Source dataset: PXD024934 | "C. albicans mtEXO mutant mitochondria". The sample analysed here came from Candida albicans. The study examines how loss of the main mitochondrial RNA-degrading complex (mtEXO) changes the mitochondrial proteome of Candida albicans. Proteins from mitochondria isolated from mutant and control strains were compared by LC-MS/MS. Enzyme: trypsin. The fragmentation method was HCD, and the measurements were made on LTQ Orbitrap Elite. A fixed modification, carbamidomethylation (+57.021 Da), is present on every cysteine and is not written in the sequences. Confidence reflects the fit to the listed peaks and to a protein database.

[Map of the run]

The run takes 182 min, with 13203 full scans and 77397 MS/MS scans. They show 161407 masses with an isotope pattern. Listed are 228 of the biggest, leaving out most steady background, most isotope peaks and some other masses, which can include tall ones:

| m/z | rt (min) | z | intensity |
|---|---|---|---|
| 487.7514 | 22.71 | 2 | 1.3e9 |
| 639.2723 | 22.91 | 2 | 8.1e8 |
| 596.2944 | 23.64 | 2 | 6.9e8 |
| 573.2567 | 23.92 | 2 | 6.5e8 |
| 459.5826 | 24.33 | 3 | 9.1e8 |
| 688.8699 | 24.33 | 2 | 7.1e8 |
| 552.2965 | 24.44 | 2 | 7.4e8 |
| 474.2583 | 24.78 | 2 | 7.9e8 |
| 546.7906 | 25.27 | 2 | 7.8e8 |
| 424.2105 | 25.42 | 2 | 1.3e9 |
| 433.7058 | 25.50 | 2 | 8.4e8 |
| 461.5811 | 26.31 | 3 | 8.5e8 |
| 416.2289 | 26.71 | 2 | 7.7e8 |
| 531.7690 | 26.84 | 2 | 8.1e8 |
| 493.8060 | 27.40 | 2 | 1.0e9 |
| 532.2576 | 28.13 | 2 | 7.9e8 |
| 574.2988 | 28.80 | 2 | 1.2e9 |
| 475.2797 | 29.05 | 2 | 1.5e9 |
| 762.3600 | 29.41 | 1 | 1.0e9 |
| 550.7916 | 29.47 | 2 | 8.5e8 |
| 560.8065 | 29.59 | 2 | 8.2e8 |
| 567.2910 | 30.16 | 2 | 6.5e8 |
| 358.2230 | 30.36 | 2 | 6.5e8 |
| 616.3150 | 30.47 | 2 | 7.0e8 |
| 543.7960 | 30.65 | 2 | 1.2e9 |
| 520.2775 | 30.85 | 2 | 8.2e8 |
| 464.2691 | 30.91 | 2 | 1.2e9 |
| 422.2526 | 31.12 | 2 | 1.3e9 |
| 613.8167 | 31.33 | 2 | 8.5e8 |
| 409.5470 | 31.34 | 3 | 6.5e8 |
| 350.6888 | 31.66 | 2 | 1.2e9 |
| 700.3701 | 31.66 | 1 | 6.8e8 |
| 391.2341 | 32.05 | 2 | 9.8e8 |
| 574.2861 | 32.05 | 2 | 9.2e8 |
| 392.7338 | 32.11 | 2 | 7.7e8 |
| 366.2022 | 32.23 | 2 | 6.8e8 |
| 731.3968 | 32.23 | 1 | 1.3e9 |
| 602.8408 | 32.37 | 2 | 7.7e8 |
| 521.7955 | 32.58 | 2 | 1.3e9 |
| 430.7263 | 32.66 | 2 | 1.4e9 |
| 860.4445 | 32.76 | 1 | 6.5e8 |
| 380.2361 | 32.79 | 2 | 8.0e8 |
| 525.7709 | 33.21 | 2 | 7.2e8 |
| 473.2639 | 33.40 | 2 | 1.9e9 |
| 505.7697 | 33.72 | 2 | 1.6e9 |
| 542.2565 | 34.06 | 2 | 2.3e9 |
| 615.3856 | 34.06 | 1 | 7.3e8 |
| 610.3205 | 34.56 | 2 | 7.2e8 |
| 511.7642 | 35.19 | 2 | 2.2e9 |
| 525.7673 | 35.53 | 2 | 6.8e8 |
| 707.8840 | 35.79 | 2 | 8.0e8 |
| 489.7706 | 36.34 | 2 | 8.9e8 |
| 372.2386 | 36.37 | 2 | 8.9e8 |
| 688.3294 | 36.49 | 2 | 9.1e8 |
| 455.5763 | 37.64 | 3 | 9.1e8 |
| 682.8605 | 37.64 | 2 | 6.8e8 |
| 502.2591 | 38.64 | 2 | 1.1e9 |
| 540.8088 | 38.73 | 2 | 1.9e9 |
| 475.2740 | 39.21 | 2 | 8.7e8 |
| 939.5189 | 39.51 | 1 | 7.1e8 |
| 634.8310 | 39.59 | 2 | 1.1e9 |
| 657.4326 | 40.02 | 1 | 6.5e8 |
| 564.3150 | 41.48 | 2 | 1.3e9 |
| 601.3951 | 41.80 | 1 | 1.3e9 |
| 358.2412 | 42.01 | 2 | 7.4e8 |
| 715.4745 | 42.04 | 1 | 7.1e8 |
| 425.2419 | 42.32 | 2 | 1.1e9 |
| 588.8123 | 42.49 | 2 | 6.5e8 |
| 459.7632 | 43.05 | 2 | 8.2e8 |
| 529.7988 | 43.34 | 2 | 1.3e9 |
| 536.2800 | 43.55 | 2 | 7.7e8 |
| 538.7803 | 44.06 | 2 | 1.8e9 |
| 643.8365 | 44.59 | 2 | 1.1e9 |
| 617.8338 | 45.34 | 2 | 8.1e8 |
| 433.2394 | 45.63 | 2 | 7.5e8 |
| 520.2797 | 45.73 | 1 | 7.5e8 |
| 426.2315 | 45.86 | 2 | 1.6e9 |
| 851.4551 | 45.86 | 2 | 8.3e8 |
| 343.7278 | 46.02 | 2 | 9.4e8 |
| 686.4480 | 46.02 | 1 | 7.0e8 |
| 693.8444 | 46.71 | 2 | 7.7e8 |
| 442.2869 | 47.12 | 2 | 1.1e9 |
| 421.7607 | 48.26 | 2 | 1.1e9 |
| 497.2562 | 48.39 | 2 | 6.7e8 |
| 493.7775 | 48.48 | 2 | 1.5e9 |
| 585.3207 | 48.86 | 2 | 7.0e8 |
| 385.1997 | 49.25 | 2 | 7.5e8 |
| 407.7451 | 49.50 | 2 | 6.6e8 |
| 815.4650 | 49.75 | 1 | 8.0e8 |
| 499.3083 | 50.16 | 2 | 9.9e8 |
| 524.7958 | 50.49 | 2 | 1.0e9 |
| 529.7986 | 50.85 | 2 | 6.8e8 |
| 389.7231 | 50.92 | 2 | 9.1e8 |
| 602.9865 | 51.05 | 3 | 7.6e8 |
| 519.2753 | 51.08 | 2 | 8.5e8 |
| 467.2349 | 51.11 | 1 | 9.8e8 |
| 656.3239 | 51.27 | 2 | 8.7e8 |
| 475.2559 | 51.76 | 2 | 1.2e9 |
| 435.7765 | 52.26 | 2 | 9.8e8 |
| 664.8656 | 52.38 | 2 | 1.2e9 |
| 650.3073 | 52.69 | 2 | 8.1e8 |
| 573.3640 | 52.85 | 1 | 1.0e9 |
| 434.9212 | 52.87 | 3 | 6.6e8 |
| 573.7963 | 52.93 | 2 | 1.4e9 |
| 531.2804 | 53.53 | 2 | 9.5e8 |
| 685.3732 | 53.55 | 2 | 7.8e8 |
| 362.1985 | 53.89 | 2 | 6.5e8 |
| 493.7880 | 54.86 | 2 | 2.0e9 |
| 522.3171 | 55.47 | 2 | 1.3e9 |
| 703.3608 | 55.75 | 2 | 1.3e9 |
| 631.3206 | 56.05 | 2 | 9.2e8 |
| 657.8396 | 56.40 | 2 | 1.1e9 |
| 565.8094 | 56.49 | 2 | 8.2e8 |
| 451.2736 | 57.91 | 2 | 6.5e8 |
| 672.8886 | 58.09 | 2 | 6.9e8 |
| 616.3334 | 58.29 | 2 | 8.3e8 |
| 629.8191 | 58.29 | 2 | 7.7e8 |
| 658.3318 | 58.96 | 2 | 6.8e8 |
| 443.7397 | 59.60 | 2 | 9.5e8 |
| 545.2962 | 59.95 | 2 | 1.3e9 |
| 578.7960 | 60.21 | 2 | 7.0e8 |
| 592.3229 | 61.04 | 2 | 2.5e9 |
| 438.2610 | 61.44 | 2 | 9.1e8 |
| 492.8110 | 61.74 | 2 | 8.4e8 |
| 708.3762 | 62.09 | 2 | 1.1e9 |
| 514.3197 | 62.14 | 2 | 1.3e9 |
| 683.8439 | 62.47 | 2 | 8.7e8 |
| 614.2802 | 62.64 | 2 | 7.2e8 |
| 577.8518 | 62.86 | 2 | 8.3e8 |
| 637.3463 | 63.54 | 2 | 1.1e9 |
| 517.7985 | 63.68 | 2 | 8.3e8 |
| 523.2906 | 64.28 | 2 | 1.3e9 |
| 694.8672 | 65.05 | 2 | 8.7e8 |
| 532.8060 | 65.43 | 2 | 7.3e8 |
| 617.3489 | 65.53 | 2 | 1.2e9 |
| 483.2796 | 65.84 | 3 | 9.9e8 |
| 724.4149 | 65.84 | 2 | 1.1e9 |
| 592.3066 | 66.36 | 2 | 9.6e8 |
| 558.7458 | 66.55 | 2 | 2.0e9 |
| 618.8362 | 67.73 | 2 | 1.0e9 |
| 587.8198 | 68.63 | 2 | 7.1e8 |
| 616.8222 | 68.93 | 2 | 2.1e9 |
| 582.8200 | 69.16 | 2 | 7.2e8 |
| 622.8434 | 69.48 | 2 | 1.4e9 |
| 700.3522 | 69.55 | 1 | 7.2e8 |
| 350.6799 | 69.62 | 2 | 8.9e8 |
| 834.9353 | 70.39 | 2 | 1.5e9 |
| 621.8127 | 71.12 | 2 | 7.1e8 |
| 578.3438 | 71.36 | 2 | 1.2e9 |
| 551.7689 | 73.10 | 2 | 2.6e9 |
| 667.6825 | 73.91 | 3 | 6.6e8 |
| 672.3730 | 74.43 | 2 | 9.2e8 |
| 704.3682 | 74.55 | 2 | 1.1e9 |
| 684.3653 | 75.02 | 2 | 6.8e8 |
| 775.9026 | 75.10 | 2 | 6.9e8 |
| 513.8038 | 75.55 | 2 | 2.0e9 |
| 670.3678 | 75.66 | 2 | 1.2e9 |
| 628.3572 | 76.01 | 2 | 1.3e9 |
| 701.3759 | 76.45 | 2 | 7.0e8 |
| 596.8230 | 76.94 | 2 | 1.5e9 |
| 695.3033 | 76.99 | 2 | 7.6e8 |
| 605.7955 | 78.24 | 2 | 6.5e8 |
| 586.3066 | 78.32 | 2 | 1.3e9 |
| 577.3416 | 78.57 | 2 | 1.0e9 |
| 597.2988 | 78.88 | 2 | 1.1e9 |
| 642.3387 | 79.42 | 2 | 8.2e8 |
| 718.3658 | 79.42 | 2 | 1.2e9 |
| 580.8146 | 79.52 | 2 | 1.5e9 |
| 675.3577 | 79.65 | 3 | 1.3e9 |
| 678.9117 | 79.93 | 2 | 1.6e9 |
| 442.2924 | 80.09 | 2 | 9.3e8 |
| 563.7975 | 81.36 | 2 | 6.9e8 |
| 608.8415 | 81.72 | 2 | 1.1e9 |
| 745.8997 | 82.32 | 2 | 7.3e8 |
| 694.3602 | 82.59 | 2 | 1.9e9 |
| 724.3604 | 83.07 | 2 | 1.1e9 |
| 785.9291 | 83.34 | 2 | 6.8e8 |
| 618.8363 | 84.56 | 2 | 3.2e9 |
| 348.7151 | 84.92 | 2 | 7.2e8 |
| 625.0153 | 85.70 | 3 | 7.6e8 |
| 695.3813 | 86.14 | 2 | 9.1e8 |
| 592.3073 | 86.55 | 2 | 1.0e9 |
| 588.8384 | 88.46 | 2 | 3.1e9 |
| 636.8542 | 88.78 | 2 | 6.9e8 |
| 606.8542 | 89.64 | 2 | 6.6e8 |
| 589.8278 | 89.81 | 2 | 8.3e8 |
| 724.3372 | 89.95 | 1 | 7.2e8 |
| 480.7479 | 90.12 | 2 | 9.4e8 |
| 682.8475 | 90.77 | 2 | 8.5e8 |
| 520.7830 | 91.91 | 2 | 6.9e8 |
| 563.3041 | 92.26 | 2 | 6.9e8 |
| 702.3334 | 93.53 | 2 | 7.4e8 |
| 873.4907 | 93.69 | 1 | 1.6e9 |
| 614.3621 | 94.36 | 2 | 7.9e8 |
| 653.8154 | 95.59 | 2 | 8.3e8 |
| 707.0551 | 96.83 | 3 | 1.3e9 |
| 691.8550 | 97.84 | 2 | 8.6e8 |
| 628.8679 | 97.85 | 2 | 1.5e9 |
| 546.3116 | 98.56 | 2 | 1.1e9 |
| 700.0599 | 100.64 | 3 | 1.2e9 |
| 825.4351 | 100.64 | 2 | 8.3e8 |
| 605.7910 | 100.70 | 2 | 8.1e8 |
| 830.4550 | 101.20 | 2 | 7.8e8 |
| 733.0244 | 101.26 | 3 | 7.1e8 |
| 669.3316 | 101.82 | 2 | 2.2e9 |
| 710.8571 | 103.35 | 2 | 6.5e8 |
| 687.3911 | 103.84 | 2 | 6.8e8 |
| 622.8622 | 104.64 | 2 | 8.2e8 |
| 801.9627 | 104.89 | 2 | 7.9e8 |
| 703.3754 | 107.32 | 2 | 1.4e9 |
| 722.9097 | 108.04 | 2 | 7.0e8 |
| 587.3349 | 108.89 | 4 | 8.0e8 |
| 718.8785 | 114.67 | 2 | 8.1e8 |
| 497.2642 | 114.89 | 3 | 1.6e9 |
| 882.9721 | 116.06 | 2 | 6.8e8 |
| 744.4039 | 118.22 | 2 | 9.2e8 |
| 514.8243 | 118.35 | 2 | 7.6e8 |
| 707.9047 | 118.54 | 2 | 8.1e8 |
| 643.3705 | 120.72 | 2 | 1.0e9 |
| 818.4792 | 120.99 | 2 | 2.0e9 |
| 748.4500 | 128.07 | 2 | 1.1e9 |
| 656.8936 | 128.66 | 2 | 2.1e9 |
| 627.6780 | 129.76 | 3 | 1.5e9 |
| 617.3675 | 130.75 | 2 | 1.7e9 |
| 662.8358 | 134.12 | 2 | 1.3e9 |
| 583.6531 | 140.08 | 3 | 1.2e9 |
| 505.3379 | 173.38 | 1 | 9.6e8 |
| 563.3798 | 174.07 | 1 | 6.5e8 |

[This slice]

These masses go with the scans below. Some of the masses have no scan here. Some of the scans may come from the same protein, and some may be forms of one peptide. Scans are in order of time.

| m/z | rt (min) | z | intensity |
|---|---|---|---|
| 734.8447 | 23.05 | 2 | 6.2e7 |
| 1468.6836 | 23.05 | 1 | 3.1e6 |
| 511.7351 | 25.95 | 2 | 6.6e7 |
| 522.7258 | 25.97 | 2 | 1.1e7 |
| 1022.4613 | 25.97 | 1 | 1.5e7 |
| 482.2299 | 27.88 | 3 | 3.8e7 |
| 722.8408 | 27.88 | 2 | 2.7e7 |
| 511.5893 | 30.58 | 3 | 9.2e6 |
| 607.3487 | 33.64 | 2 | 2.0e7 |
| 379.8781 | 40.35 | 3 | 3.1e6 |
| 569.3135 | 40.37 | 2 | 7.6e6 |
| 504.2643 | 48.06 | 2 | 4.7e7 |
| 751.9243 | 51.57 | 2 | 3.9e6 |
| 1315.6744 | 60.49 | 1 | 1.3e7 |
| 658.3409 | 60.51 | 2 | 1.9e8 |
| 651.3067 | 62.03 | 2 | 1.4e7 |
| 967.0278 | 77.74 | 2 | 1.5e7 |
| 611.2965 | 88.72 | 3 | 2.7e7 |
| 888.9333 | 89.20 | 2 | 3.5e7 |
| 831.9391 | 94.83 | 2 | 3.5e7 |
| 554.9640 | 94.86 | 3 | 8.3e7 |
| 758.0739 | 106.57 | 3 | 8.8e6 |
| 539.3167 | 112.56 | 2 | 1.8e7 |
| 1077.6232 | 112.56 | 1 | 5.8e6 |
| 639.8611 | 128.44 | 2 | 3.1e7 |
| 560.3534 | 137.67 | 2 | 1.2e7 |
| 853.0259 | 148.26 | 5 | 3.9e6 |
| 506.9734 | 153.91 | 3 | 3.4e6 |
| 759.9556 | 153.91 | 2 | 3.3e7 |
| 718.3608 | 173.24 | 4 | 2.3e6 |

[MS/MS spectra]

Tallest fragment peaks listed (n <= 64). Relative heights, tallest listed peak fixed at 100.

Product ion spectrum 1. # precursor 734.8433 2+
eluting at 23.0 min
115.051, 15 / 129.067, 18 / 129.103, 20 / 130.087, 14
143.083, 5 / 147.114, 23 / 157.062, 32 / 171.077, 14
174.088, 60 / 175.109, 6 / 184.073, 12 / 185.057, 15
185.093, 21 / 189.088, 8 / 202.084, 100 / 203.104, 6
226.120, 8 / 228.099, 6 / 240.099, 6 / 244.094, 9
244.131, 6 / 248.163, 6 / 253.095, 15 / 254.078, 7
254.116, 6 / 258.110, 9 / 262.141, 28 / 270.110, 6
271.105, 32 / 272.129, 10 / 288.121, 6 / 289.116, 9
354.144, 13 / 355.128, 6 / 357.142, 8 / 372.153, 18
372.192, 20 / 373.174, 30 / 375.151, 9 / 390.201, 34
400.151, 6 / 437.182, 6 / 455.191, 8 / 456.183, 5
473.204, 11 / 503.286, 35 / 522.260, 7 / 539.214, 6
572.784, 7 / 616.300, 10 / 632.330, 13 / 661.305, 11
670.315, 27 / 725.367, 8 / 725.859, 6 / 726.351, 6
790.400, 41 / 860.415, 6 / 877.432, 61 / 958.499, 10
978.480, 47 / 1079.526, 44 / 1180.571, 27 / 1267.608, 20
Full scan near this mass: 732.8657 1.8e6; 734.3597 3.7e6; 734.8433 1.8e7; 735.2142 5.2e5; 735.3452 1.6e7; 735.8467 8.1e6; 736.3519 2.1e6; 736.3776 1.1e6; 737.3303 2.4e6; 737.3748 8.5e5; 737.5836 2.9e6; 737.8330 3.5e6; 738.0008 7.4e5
Hits:
1) NSSTTTSGTEIQDK (0.99)
Labelled peaks: 129.103: y1-H2O, 130.087: y1-NH3, 147.114: y1, 171.077: internal-ST-H2O, 174.088: a2, 175.109: internal-TT-CO, 184.073: b2-H2O, 185.057: b2-NH3, 185.093: internal-TT-H2O, 189.088: internal-ST, 202.084: b2, 203.104: internal-TT, 244.094: internal-QD, 244.131: y2-H2O, 262.141: y2, 270.110: internal-GTE-H2O, 271.105: b3-H2O, 288.121: internal-GTE, 289.116: b3, 372.153: b4-H2O, 372.192: y3-H2O, 373.174: y3-NH3, 375.151: internal-SGTE, 390.201: y3, 473.204: b5-H2O, 503.286: y4, 632.330: y5, 790.400: y7, 877.432: y8, 978.480: y9, 1079.526: y10, 1180.571: y11, 1267.608: y12

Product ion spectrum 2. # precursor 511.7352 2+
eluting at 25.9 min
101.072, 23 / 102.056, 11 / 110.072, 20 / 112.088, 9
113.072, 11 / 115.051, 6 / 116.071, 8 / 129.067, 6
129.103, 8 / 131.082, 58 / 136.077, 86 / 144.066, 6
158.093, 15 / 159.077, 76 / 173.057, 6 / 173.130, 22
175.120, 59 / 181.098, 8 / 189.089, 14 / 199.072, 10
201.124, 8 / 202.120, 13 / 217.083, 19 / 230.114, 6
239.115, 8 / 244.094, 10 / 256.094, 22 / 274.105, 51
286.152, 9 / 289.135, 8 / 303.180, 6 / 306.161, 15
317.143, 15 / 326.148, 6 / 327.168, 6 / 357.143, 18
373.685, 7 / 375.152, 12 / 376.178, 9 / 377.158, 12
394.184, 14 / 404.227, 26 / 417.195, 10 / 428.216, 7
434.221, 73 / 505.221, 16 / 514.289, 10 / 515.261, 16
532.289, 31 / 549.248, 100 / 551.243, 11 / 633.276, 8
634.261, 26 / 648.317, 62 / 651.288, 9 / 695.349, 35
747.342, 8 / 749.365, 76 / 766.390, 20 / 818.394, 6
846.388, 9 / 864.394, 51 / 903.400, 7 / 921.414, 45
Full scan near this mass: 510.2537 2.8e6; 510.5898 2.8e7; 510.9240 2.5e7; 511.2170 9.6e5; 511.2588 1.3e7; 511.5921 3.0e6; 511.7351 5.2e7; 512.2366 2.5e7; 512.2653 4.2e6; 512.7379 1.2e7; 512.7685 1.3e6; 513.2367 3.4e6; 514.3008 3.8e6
Hits:
1) TGDTVDQMR (0.99)
Labelled peaks: 101.072: imm. Q, 112.088: imm. R-NH3, 131.082: a2, 158.093: y1-NH3, 159.077: b2, 173.057: internal-GD, 173.130: internal-TV-CO, 175.120: y1, 189.089: internal-DT-CO, 199.072: internal-DT-H2O, 201.124: internal-TV, 217.083: internal-DT, 244.094: internal-DQ, 256.094: b3-H2O, 274.105: b3, 289.135: y2-NH3, 306.161: y2, 357.143: b4-H2O, 375.152: b4, 417.195: y3-NH3, 434.221: y3, 549.248: y4, 648.317: y5, 749.365: y6, 846.388: y7-H2O, 864.394: y7, 903.400: y8-H2O, 921.414: y8
Further peaks fit a co-eluting peptide: QQHQELAYQTQR (3+, m/z 510.59): 303.180: y2, 394.184: b3, 404.227: y3, 532.289: y4, 651.288: b5, 695.349: y5, 766.390: y6

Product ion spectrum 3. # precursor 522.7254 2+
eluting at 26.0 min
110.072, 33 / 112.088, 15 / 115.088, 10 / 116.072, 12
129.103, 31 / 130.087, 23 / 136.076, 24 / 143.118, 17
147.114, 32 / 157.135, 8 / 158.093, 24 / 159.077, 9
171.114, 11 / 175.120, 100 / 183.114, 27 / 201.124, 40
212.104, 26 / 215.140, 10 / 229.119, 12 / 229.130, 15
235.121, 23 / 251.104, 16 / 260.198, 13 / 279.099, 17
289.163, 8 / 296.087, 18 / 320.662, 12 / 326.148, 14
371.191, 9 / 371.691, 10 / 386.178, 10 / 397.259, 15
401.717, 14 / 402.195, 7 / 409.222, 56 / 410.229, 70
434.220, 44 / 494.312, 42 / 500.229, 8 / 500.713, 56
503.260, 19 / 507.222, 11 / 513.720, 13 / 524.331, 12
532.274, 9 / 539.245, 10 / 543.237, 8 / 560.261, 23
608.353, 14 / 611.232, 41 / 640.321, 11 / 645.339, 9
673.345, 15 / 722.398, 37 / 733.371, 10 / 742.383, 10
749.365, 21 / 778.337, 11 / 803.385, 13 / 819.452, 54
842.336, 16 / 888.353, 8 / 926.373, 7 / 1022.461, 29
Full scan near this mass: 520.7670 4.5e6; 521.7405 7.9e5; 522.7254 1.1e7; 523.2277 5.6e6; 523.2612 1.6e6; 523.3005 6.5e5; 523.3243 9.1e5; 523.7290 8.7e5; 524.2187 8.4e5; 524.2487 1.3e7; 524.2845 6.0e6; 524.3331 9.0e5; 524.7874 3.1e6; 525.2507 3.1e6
Relative to scan 2, the neutral mass is about 21.98 Da heavier. Recurring here: that scan's b2, y1, y3 and y6. Shifted by that mass: that scan's b3 to 296.087.
Hits:
1) TGDTVDQMR with a sodium ion in place of a proton (+21.982 Da); the site is not settled (0.90)
Labelled peaks: 112.088: imm. R-NH3, 158.093: y1-NH3, 159.077: b2, 175.120: y1, 296.087: b3, 434.220: y3, 513.720: p-H2O 2+, 611.232: b6, 749.365: y6, 926.373: y8-NH3

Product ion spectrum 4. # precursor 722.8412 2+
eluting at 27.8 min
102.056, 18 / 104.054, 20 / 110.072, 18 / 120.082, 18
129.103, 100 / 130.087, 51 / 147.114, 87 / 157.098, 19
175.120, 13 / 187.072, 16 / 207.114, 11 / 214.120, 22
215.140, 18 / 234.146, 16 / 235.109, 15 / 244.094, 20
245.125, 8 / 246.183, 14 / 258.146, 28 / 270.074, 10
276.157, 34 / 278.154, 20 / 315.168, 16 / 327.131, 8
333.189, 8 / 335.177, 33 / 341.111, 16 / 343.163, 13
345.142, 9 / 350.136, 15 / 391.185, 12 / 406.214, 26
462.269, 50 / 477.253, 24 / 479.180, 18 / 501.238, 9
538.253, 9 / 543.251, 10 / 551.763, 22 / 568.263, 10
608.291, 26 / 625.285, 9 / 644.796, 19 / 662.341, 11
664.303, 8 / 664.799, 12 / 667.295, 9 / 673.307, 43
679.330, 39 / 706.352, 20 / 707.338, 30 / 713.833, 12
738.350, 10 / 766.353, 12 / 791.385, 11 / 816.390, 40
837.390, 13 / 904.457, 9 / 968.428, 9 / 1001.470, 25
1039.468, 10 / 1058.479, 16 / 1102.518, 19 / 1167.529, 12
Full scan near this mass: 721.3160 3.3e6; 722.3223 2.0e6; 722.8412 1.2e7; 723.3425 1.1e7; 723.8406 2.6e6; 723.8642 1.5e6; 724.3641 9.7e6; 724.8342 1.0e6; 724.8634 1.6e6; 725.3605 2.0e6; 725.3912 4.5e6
Hits:
1) VGGETGQHAMAAGMK (0.99)
Labelled peaks: 102.056: imm. E, 104.054: imm. M, 110.072: imm. H, 129.103: a2, 130.087: y1-NH3, 147.114: y1, 157.098: b2, 187.072: internal-GE, 214.120: b3, 244.094: internal-GGE, 278.154: y2, 315.168: a4, 335.177: y3, 343.163: b4, 345.142: internal-GGET, 406.214: y4, 477.253: y5, 501.238: b6, 543.251: y11-NH3 2+, 551.763: y11 2+, 608.291: y6, 644.796: y13 2+, 664.303: y14-H2O 2+, 664.799: y14-NH3 2+, 673.307: y14 2+, 679.330: y7, 713.833: p-H2O 2+, 766.353: b8, 816.390: y8, 837.390: b9, 968.428: b10, 1001.470: y10, 1039.468: b11, 1102.518: y11, 1167.529: b13

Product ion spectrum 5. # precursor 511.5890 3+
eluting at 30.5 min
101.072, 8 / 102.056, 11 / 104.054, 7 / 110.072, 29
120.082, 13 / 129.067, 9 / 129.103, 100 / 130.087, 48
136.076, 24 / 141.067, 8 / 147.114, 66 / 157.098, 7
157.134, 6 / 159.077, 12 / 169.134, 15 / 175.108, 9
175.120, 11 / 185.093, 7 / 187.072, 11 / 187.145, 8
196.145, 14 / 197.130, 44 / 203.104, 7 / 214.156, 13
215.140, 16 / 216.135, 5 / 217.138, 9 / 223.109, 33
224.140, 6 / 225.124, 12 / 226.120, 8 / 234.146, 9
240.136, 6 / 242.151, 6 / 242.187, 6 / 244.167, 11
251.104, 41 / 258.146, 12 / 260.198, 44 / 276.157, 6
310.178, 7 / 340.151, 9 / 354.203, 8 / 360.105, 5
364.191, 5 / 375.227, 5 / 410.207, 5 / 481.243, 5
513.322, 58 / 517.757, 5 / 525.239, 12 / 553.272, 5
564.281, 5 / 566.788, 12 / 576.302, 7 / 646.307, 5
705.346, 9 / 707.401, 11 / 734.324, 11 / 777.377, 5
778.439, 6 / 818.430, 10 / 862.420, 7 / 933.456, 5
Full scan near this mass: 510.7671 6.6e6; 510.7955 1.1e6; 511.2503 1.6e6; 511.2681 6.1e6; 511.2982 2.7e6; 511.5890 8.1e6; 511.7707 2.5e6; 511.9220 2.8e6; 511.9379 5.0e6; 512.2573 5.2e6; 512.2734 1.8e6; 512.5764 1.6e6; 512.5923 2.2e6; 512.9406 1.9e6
Hits:
1) QLDAATAKDEDVEK (0.99)
Labelled peaks: 101.072: a1, 102.056: imm. E, 129.103: y1-H2O, 130.087: y1-NH3, 147.114: y1, 214.156: a2, 224.140: b2-H2O, 225.124: b2-NH3, 242.151: b2, 258.146: y2-H2O, 276.157: y2, 340.151: b3-NH3, 360.105: internal-DED, 375.227: y3, 410.207: b4-H2O, 481.243: b5-H2O, 517.757: y9 2+, 553.272: y10 2+, 646.307: y12 2+, 734.324: y6, 862.420: y7, 933.456: y8

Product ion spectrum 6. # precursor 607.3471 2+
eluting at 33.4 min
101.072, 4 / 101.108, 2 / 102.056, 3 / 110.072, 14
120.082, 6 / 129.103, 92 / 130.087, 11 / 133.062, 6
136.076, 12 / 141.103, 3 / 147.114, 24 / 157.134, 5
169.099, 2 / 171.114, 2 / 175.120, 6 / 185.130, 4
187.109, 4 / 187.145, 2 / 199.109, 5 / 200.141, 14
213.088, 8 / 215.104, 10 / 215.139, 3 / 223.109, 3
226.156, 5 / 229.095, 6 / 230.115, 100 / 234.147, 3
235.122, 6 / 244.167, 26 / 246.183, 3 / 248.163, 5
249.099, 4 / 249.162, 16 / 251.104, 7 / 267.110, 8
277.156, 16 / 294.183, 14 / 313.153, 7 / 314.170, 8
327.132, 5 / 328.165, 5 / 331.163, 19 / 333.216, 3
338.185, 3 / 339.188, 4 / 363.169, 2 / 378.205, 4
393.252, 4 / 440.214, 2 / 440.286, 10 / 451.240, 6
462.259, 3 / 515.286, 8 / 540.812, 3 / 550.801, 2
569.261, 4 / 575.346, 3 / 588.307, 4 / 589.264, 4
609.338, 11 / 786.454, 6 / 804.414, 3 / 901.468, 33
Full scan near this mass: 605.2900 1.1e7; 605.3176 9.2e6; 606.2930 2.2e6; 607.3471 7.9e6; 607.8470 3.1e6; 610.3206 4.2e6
Hits:
1) IAKPNDIESVK (0.99)
Labelled peaks: 101.108: imm. K, 102.056: imm. E, 129.103: y1-H2O, 130.087: y1-NH3, 147.114: y1, 157.134: a2, 185.130: b2, 246.183: y2, 333.216: y3, 393.252: b4-NH3, 451.240: y8 2+, 462.259: y4, 515.286: y9 2+, 550.801: y10 2+, 575.346: y5, 804.414: y7, 901.468: y8

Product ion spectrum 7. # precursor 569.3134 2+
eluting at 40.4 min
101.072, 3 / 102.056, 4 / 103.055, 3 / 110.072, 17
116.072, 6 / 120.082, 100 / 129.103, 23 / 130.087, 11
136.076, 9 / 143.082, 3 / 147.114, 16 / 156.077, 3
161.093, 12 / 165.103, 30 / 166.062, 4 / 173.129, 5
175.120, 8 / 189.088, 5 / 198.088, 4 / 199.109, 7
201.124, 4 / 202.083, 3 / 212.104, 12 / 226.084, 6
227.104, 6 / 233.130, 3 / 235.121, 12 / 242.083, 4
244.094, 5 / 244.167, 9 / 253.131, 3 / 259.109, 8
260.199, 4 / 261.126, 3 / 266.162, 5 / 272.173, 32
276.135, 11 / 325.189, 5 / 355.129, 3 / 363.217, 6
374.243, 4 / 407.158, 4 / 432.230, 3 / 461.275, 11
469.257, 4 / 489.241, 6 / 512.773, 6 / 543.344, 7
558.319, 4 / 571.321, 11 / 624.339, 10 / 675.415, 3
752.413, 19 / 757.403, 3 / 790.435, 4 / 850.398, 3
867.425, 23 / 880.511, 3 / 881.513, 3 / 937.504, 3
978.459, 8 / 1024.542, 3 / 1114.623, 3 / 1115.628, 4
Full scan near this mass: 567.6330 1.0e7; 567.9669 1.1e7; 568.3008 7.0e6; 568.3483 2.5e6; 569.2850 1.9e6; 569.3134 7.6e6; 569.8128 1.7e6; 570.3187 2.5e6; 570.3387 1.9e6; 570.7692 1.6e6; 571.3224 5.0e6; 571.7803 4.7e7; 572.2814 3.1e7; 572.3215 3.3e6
Hits:
1) LSFDKEATVK (0.99)
Labelled peaks: 102.056: imm. E, 120.082: imm. F, 129.103: y1-H2O, 130.087: y1-NH3, 147.114: y1, 173.129: a2, 201.124: b2, 469.257: y8 2+, 512.773: y9 2+, 790.435: y7, 937.504: y8, 1024.542: y9

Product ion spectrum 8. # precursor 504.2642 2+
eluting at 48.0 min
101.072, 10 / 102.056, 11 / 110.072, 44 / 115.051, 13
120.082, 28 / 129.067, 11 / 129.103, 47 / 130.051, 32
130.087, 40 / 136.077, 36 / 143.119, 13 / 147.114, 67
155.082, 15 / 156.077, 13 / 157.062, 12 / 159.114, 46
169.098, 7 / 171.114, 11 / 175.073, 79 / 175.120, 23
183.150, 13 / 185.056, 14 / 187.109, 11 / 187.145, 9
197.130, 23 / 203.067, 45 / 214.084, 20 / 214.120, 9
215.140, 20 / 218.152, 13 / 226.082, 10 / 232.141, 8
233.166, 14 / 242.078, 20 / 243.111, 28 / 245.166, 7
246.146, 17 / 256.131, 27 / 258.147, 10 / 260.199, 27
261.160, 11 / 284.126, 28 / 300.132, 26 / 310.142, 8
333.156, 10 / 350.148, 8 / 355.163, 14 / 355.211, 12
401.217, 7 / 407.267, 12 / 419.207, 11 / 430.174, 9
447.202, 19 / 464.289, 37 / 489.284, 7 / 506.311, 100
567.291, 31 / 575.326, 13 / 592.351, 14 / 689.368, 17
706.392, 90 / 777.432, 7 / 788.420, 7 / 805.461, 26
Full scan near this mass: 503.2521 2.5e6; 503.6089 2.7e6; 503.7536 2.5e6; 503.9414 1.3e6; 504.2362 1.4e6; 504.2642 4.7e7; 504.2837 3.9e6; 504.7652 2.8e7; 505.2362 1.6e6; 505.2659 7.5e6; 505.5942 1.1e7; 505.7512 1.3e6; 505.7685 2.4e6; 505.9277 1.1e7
Hits:
1) DSVNQGFIK (0.99)
Labelled peaks: 101.072: imm. Q, 120.082: imm. F, 129.103: y1-H2O, 130.087: y1-NH3, 147.114: y1, 175.073: a2, 185.056: b2-H2O, 203.067: b2, 260.199: y2, 284.126: b3-H2O, 300.132: internal-NQG, 333.156: internal-QGF, 407.267: y3, 447.202: internal-NQGF, 464.289: y4, 575.326: y5-NH3, 592.351: y5, 689.368: y6-NH3, 706.392: y6, 805.461: y7

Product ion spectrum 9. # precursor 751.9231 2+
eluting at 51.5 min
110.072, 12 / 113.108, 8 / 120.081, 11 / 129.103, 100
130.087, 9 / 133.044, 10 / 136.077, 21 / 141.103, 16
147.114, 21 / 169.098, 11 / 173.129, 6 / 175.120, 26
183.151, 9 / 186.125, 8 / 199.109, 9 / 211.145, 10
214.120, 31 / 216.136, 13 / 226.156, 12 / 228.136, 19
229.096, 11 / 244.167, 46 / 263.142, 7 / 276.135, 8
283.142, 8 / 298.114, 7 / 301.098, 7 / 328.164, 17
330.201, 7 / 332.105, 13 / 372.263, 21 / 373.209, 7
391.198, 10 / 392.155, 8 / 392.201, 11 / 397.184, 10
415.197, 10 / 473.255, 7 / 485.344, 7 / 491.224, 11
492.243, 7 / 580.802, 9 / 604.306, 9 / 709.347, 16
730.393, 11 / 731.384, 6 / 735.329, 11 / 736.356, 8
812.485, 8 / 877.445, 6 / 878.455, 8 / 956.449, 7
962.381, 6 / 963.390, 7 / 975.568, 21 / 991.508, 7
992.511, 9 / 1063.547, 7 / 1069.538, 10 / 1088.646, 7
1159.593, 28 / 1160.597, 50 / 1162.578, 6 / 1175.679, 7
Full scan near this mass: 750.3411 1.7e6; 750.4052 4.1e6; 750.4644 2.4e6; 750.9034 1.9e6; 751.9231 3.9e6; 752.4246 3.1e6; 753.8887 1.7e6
Hits:
1) VNNSIYNNVIKPK (0.99)
Labelled peaks: 129.103: y1-H2O, 130.087: y1-NH3, 136.077: imm. Y, 147.114: y1, 186.125: a2, 214.120: b2, 226.156: y2-H2O, 244.167: y2, 328.164: b3, 372.263: y3, 391.198: internal-IYN, 397.184: b4-H2O, 415.197: b4, 485.344: y4, 975.568: y8, 1088.646: y9, 1175.679: y10

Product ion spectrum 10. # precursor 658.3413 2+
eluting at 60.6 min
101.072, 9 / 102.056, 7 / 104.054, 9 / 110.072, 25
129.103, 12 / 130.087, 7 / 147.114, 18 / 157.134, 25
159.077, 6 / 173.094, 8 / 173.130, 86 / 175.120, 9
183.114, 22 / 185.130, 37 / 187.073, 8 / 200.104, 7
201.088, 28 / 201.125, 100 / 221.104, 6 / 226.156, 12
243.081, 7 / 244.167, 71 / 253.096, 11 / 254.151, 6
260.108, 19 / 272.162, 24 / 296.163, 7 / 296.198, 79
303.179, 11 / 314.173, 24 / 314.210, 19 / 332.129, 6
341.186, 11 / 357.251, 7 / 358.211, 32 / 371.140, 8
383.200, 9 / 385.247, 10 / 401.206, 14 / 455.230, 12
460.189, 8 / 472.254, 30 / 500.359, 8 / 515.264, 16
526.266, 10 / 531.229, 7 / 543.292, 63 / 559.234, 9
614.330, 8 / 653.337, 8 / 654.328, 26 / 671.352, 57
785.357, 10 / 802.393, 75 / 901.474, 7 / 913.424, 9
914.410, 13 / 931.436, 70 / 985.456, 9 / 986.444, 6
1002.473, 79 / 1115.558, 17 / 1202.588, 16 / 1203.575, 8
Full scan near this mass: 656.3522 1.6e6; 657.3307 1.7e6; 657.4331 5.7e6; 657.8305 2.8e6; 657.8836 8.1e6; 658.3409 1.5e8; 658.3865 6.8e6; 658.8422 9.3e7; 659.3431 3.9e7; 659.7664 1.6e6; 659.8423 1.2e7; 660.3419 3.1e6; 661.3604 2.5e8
Hits:
1) LSLAEMQANNPK (0.99)
Labelled peaks: 101.072: imm. Q, 102.056: imm. E, 104.054: imm. M, 129.103: y1-H2O, 130.087: y1-NH3, 147.114: y1, 157.134: internal-LA-CO, 173.094: internal-AE-CO, 173.130: a2, 183.114: b2-H2O, 185.130: internal-LA, 200.104: internal-QA, 201.088: internal-AE, 201.125: b2, 226.156: y2-H2O, 244.167: y2, 254.151: internal-SLA-H2O, 260.108: internal-MQ, 272.162: internal-SLA, 296.163: internal-LAE-H2O, 296.198: b3-H2O, 314.173: internal-LAE, 314.210: b3, 332.129: internal-AEM, 341.186: y3-NH3, 357.251: a4, 358.211: y3, 385.247: b4, 401.206: internal-SLAE, 455.230: y4-NH3, 460.189: internal-AEMQ, 472.254: y4, 526.266: y5-NH3, 543.292: y5, 654.328: y6-NH3, 671.352: y6, 802.393: y7, 913.424: y8-H2O, 914.410: y8-NH3, 931.436: y8, 1002.473: y9, 1115.558: y10, 1202.588: y11

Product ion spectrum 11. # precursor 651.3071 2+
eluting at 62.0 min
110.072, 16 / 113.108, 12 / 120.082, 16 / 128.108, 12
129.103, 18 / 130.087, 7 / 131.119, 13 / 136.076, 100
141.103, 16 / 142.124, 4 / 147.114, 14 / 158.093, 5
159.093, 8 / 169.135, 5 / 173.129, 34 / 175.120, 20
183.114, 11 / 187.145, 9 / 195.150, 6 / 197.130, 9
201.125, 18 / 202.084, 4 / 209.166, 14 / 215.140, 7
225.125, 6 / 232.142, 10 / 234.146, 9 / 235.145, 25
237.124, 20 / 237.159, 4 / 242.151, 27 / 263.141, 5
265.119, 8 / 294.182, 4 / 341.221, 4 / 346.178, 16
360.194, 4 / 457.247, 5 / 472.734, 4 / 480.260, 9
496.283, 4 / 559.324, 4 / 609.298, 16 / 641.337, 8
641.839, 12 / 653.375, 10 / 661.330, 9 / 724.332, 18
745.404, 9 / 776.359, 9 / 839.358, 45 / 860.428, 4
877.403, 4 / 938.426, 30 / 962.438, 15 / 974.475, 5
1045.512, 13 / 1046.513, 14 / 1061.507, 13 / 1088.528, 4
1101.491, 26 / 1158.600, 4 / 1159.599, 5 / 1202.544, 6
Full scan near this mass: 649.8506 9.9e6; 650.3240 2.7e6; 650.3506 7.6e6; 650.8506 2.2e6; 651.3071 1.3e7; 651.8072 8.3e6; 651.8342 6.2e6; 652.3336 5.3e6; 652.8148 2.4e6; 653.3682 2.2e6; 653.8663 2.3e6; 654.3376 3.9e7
Hits:
1) VTYVDDESAFR (0.99)
Labelled peaks: 120.082: imm. F, 136.076: imm. Y, 158.093: y1-NH3, 173.129: a2, 175.120: y1, 183.114: b2-H2O, 201.125: b2, 235.145: internal-YV-CO, 237.124: internal-TY-CO, 263.141: internal-YV, 265.119: internal-TY, 346.178: b3-H2O, 480.260: y4, 609.298: y5, 724.332: y6, 839.358: y7, 938.426: y8, 1101.491: y9, 1202.544: y10
Further peaks fit a co-eluting peptide: LQVWDTAGQER (2+, m/z 651.83): 242.151: b2, 341.221: b3, 661.330: y6, 776.359: y7, 962.438: y8, 1061.507: y9

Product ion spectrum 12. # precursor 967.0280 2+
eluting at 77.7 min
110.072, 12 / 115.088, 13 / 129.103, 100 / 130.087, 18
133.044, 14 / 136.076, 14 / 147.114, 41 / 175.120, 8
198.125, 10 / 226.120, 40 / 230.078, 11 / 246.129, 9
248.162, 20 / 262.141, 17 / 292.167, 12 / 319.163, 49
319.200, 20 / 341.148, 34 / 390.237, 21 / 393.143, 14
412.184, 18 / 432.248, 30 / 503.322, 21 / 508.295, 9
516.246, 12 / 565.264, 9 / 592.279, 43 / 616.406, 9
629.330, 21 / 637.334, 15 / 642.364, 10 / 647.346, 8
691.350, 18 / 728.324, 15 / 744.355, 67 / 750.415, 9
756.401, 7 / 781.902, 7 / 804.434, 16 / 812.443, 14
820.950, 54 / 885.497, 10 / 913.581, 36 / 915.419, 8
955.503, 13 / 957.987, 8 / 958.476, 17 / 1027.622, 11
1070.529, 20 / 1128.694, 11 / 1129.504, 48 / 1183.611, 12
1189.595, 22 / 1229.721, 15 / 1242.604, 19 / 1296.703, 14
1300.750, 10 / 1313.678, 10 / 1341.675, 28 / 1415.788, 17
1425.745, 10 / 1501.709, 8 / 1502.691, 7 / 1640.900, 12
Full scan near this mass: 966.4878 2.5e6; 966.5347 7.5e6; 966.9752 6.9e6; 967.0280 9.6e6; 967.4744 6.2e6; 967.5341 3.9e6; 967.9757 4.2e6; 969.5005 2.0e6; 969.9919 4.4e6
Hits:
1) YKPQDATTNPSLILAATK picked at isotope +1 (0.99)
Labelled peaks: 129.103: y1-H2O, 130.087: y1-NH3, 136.076: imm. Y, 147.114: y1, 248.162: y2, 292.167: b2, 319.200: y3, 341.148: internal-PQD, 390.237: y4, 412.184: internal-PQDA, 503.322: y5, 616.406: y6, 642.364: y13-NH3 2+, 812.443: y16-NH3 2+, 820.950: y16 2+, 913.581: y9, 1027.622: y10, 1229.721: y12, 1300.750: y13, 1415.788: y14, 1640.900: y16

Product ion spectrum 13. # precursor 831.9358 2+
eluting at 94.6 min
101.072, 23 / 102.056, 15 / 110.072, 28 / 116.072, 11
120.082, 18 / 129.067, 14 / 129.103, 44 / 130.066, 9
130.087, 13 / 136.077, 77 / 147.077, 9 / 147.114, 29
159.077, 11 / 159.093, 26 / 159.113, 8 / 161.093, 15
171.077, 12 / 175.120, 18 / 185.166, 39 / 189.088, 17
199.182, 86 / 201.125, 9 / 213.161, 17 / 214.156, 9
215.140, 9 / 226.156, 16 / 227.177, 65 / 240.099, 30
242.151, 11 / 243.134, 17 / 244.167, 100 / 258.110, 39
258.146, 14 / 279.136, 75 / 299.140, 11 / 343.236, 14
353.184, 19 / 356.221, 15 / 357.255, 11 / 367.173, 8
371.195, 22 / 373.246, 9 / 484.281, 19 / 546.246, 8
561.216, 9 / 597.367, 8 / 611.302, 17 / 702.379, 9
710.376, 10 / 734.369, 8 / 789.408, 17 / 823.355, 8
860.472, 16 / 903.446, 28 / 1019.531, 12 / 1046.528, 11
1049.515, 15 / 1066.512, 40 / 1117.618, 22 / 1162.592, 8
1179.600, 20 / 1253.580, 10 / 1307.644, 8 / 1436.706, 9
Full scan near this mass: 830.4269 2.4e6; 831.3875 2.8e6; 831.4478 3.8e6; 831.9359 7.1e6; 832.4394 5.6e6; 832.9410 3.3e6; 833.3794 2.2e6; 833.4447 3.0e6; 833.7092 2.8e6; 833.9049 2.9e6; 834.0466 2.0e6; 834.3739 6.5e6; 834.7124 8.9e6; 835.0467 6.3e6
Hits:
1) LLEQLYNSTEEVPK (0.99)
Labelled peaks: 101.072: imm. Q, 102.056: imm. E, 129.103: y1-H2O, 130.087: y1-NH3, 136.077: imm. Y, 147.114: y1, 161.093: internal-ST-CO, 171.077: internal-ST-H2O, 189.088: internal-ST, 199.182: a2, 214.156: internal-QL-CO, 215.140: internal-LE-CO, 226.156: y2-H2O, 227.177: b2, 240.099: internal-EQ-H2O, 242.151: internal-QL, 243.134: internal-LE, 244.167: y2, 258.110: internal-EQ, 343.236: y3, 353.184: internal-LEQ-H2O, 356.221: b3, 371.195: internal-LEQ, 484.281: b4, 597.367: b5, 702.379: y6, 789.408: y7, 903.446: y8, 1066.512: y9, 1179.600: y10, 1307.644: y11, 1436.706: y12

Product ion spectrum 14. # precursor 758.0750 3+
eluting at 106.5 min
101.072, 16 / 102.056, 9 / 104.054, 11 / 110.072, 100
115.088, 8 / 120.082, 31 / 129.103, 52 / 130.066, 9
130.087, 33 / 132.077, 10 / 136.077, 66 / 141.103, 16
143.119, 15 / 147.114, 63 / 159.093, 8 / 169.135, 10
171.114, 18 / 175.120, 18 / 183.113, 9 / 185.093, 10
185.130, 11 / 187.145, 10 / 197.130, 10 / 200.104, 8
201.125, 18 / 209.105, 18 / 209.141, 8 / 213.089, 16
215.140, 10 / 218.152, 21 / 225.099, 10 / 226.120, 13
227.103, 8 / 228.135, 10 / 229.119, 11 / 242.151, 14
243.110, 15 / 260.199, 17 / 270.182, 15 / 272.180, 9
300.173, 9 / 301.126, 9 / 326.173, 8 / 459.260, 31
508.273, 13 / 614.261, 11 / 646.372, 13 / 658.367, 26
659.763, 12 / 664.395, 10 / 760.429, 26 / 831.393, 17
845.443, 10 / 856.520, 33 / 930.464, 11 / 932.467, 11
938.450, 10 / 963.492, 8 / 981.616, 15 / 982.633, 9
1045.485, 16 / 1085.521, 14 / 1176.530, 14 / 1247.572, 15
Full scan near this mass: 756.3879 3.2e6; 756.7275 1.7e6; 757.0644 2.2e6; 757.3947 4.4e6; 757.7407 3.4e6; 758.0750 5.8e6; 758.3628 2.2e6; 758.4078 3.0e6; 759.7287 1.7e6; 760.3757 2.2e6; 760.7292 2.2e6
Hits:
1) LWAHSWLSPEAHPDIVTIAK picked at isotope +1 (0.85)
2) anything else (0.15)
Labelled peaks: 102.056: imm. E, 110.072: imm. H, 129.103: y1-H2O, 130.087: y1-NH3, 147.114: y1, 159.093: imm. W, 201.125: y2-NH3, 218.152: y2, 272.180: a2, 300.173: b2, 326.173: internal-PDI, 508.273: b4, 856.520: y8, 963.492: b8-H2O

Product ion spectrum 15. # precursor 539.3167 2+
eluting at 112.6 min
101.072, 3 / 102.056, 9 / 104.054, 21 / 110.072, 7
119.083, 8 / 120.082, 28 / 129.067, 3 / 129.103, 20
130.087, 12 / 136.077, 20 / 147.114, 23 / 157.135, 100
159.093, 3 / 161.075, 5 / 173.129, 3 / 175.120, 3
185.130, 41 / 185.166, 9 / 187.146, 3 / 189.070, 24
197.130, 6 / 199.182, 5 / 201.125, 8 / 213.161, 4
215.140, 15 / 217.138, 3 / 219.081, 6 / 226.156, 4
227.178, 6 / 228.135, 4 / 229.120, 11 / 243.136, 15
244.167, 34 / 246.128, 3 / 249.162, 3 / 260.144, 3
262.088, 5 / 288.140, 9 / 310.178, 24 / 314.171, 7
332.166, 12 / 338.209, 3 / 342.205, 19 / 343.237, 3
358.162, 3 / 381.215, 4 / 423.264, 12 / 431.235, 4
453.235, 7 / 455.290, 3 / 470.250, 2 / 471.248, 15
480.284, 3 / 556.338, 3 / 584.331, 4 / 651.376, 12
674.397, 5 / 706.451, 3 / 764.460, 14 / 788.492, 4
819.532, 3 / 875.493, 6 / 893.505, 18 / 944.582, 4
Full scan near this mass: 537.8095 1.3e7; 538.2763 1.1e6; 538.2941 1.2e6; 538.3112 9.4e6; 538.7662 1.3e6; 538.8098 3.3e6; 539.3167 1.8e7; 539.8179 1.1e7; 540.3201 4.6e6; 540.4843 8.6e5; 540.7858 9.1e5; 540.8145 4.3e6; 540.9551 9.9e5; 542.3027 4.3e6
Hits:
1) ALELIDLYK (0.99)
Labelled peaks: 102.056: imm. E, 129.103: y1-H2O, 130.087: y1-NH3, 136.077: imm. Y, 147.114: y1, 157.135: a2, 185.130: b2, 199.182: internal-LI-CO, 201.125: internal-ID-CO, 215.140: internal-LE-CO, 227.178: internal-LI, 229.120: internal-ID, 243.136: internal-LE, 310.178: y2, 314.171: b3, 342.205: internal-LID, 423.264: y3, 455.290: internal-LIDL, 471.248: internal-ELID, 651.376: y5, 764.460: y6, 875.493: y7-H2O, 893.505: y7

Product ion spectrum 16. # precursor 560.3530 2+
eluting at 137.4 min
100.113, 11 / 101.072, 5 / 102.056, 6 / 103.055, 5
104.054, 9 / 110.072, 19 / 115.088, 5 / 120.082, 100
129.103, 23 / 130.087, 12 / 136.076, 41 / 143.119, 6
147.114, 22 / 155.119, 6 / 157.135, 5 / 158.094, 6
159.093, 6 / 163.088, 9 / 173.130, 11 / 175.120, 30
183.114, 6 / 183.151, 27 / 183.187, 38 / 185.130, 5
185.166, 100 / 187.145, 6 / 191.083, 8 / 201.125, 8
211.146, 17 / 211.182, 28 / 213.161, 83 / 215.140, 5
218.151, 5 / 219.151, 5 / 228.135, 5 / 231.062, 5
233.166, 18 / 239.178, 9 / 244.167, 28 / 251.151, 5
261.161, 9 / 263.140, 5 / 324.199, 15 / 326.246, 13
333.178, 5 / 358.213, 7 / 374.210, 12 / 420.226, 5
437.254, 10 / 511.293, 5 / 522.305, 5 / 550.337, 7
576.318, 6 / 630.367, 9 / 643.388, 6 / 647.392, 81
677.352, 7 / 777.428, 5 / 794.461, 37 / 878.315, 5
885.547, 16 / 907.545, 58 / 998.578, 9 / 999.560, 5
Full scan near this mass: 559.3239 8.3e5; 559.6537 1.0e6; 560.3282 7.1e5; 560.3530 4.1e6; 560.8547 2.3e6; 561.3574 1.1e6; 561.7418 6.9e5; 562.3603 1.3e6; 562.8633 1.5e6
Hits:
1) LVLFPLYVR (0.99)
Labelled peaks: 120.082: imm. F, 136.076: imm. Y, 158.094: y1-NH3, 175.120: y1, 183.151: internal-PL-CO, 185.166: a2, 211.146: internal-PL, 213.161: b2, 233.166: internal-LF-CO, 261.161: internal-LF, 263.140: internal-YV, 324.199: y5 2+, 326.246: b3, 358.213: internal-LFP, 374.210: internal-PLY, 420.226: y3-NH3, 437.254: y3, 550.337: y4, 630.367: y5-NH3, 647.392: y5, 777.428: y6-NH3, 794.461: y6, 907.545: y7

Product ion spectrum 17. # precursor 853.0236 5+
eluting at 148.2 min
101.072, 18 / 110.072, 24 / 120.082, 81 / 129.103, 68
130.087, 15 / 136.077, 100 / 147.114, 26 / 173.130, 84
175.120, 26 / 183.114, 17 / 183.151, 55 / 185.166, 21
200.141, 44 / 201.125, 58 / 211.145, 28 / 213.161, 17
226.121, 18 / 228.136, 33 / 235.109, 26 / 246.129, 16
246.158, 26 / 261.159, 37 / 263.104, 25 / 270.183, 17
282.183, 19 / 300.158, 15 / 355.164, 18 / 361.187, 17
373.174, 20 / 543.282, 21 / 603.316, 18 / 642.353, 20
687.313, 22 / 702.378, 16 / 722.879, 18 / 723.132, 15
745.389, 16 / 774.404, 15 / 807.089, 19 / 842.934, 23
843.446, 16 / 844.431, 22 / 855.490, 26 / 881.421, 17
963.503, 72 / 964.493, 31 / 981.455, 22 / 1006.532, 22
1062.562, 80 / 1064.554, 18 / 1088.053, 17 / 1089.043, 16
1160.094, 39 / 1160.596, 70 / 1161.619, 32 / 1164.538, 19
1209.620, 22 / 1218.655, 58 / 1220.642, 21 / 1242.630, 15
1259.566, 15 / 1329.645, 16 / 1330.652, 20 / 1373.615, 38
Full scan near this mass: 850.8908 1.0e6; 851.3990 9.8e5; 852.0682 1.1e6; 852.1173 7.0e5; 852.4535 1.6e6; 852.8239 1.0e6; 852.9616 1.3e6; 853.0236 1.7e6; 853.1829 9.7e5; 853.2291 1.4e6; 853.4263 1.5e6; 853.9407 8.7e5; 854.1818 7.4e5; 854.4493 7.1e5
Hits:
1) SLNVGDHGTTYGGNPLASTVGSYIVDHIGDKEFLQQVENK picked at isotope +1 (0.90)
Labelled peaks: 101.072: imm. Q, 110.072: imm. H, 120.082: imm. F, 129.103: y1-H2O, 130.087: y1-NH3, 136.077: imm. Y, 147.114: y1, 173.130: a2, 183.114: b2-H2O, 201.125: b2, 261.159: y2, 282.183: internal-PLA, 300.158: y5-H2O 2+, 373.174: y3-NH3, 687.313: b14 2+, 745.389: y6, 774.404: y13 2+, 842.934: y14 2+, 881.421: b9, 1006.532: y17 2+, 1088.053: y18 2+, 1160.094: y20 2+, 1160.596: y20 2+ iso1, 1209.620: y21 2+, 1259.566: b13, 1330.652: y24-NH3 2+, 1373.615: b14

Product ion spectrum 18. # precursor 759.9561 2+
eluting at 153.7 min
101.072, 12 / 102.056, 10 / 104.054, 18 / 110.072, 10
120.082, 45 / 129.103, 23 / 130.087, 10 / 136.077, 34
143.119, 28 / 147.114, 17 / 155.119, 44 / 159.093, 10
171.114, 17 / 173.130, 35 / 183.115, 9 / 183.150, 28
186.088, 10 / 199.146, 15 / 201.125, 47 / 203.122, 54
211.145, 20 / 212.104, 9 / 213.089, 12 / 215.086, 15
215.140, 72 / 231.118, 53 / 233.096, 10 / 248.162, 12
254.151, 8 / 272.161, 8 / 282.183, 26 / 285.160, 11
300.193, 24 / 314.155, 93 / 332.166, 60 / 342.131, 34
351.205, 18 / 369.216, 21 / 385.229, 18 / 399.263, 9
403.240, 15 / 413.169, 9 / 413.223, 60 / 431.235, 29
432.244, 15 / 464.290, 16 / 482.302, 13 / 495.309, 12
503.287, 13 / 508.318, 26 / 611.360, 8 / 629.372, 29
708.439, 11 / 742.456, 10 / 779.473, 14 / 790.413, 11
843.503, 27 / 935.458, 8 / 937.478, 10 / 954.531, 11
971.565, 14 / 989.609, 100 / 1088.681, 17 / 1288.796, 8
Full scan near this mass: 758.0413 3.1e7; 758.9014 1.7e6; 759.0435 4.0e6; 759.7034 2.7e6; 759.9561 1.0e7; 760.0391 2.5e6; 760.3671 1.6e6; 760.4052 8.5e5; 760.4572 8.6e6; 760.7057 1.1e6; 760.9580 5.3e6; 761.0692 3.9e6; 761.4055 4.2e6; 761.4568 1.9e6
Hits:
1) VMTVVPIASIFITK (0.99)
Labelled peaks: 104.054: imm. M, 120.082: imm. F, 129.103: y1-H2O, 130.087: y1-NH3, 147.114: y1, 173.130: internal-TV-CO, 183.115: internal-TV-H2O, 183.150: internal-PI-CO, 199.146: internal-VV, 201.125: internal-TV, 203.122: a2, 211.145: internal-PI, 215.086: internal-MT-H2O, 215.140: internal-IT, 231.118: b2, 233.096: internal-MT, 248.162: y2, 254.151: internal-IAS-H2O, 272.161: internal-IAS, 282.183: internal-PIA, 300.193: internal-TVV, 314.155: b3-H2O, 332.166: b3, 369.216: internal-PIAS, 403.240: a4, 413.223: b4-H2O, 431.235: b4, 482.302: internal-PIASI, 495.309: y9 2+, 508.318: y4, 629.372: internal-PIASIF, 708.439: y6, 779.473: y7, 989.609: y9, 1088.681: y10, 1288.796: y12

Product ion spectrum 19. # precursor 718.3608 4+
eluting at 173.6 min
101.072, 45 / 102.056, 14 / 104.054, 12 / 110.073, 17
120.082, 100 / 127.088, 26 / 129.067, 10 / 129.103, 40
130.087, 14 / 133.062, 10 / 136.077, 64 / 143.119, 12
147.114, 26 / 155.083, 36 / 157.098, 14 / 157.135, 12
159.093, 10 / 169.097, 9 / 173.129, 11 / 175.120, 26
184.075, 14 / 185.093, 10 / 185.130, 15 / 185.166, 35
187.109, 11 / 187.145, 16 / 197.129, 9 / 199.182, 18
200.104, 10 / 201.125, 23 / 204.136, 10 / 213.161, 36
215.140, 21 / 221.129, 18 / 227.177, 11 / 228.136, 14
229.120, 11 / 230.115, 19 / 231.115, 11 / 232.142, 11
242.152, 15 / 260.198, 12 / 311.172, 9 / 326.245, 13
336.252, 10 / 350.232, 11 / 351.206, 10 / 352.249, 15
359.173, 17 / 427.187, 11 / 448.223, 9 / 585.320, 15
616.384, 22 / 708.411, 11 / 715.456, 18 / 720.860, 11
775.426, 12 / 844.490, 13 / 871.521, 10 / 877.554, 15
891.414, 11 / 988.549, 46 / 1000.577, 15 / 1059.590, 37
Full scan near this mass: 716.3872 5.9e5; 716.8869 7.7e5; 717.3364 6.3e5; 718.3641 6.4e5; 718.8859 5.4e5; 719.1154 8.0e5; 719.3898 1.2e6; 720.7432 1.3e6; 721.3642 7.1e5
Hits: unidentified

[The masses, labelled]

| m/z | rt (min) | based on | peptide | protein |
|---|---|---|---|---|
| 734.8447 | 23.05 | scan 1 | NSSTTTSGTEIQDK | Membrane insertase (Q5AGX4) |
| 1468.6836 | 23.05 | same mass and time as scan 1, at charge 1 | NSSTTTSGTEIQDK | Membrane insertase (Q5AGX4) |
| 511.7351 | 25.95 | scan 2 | TGDTVDQMR | Membrane insertase (Q5AGX4) |
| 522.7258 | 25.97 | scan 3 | TGDTVDQMR + a sodium ion in place of a proton (+21.982 Da) (site open) | Membrane insertase (Q5AGX4) |
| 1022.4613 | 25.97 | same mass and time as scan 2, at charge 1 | TGDTVDQMR | Membrane insertase (Q5AGX4) |
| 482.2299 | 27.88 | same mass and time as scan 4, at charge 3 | VGGETGQHAMAAGMK | Membrane insertase (Q5AGX4) |
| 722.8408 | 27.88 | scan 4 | VGGETGQHAMAAGMK | Membrane insertase (Q5AGX4) |
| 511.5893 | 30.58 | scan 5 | QLDAATAKDEDVEK | TAL1 |
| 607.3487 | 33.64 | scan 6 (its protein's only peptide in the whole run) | IAKPNDIESVK | ARG8 (rests on one peptide) |
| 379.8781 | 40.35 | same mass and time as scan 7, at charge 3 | LSFDKEATVK | TAL1 |
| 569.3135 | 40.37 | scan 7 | LSFDKEATVK | TAL1 |
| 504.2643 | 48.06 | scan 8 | DSVNQGFIK | Membrane insertase (Q5AGX4) |
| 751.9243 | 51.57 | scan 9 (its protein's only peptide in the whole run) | VNNSIYNNVIKPK | PAD1 (rests on one peptide) |
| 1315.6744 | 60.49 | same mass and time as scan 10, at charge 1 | LSLAEMQANNPK | Membrane insertase (Q5AGX4) |
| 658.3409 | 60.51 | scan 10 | LSLAEMQANNPK | Membrane insertase (Q5AGX4) |
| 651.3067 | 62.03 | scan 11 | VTYVDDESAFR | TAL1 |
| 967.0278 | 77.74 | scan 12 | YKPQDATTNPSLILAATK picked at isotope +1 | TAL1 |
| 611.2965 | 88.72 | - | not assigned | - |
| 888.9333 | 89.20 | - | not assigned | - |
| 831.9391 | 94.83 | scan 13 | LLEQLYNSTEEVPK | TAL1 |
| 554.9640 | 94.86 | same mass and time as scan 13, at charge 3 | LLEQLYNSTEEVPK | TAL1 |
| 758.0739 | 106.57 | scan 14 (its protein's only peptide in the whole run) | LWAHSWLSPEAHPDIVTIAK picked at isotope +1 | ARG8 (rests on one peptide) |
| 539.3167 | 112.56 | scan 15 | ALELIDLYK | TAL1 |
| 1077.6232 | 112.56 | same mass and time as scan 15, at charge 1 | ALELIDLYK | TAL1 |
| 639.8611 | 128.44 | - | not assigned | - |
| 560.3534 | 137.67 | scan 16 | LVLFPLYVR | Membrane insertase (Q5AGX4) |
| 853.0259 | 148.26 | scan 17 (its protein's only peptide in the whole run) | SLNVGDHGTTYGGNPLASTVGSYIVDHIGDKEFLQQVENK picked at isotope +1 | ARG8 (rests on one peptide) |
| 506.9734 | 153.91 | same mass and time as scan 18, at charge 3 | VMTVVPIASIFITK | Membrane insertase (Q5AGX4) |
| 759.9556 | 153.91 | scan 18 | VMTVVPIASIFITK | Membrane insertase (Q5AGX4) |
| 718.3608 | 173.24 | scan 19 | not assigned | - |

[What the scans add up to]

- Scans 1, 2, 3, 4, 8, 10, 16 and 18: 7 peptides of Membrane insertase (CAALFM_C701600WA, Q5AGX4). These scans cover residues 42-55, 125-133, 157-165, 246-260, 262-275, 314-325 and 364-372 of its 374 residues.
- Scans 5, 7, 11, 12, 13 and 15: 6 peptides of Transaldolase (TAL1, Q5A017). These scans cover residues 29-46, 103-112, 114-122 and 250-288 of its 323 residues.
- Scans 6, 14 and 17: 3 peptides of Acetylornithine aminotransferase, mitochondrial (ARG8, A0A1D8PM83). These scans cover residues 219-229, 288-307 and 327-366 of its 455 residues.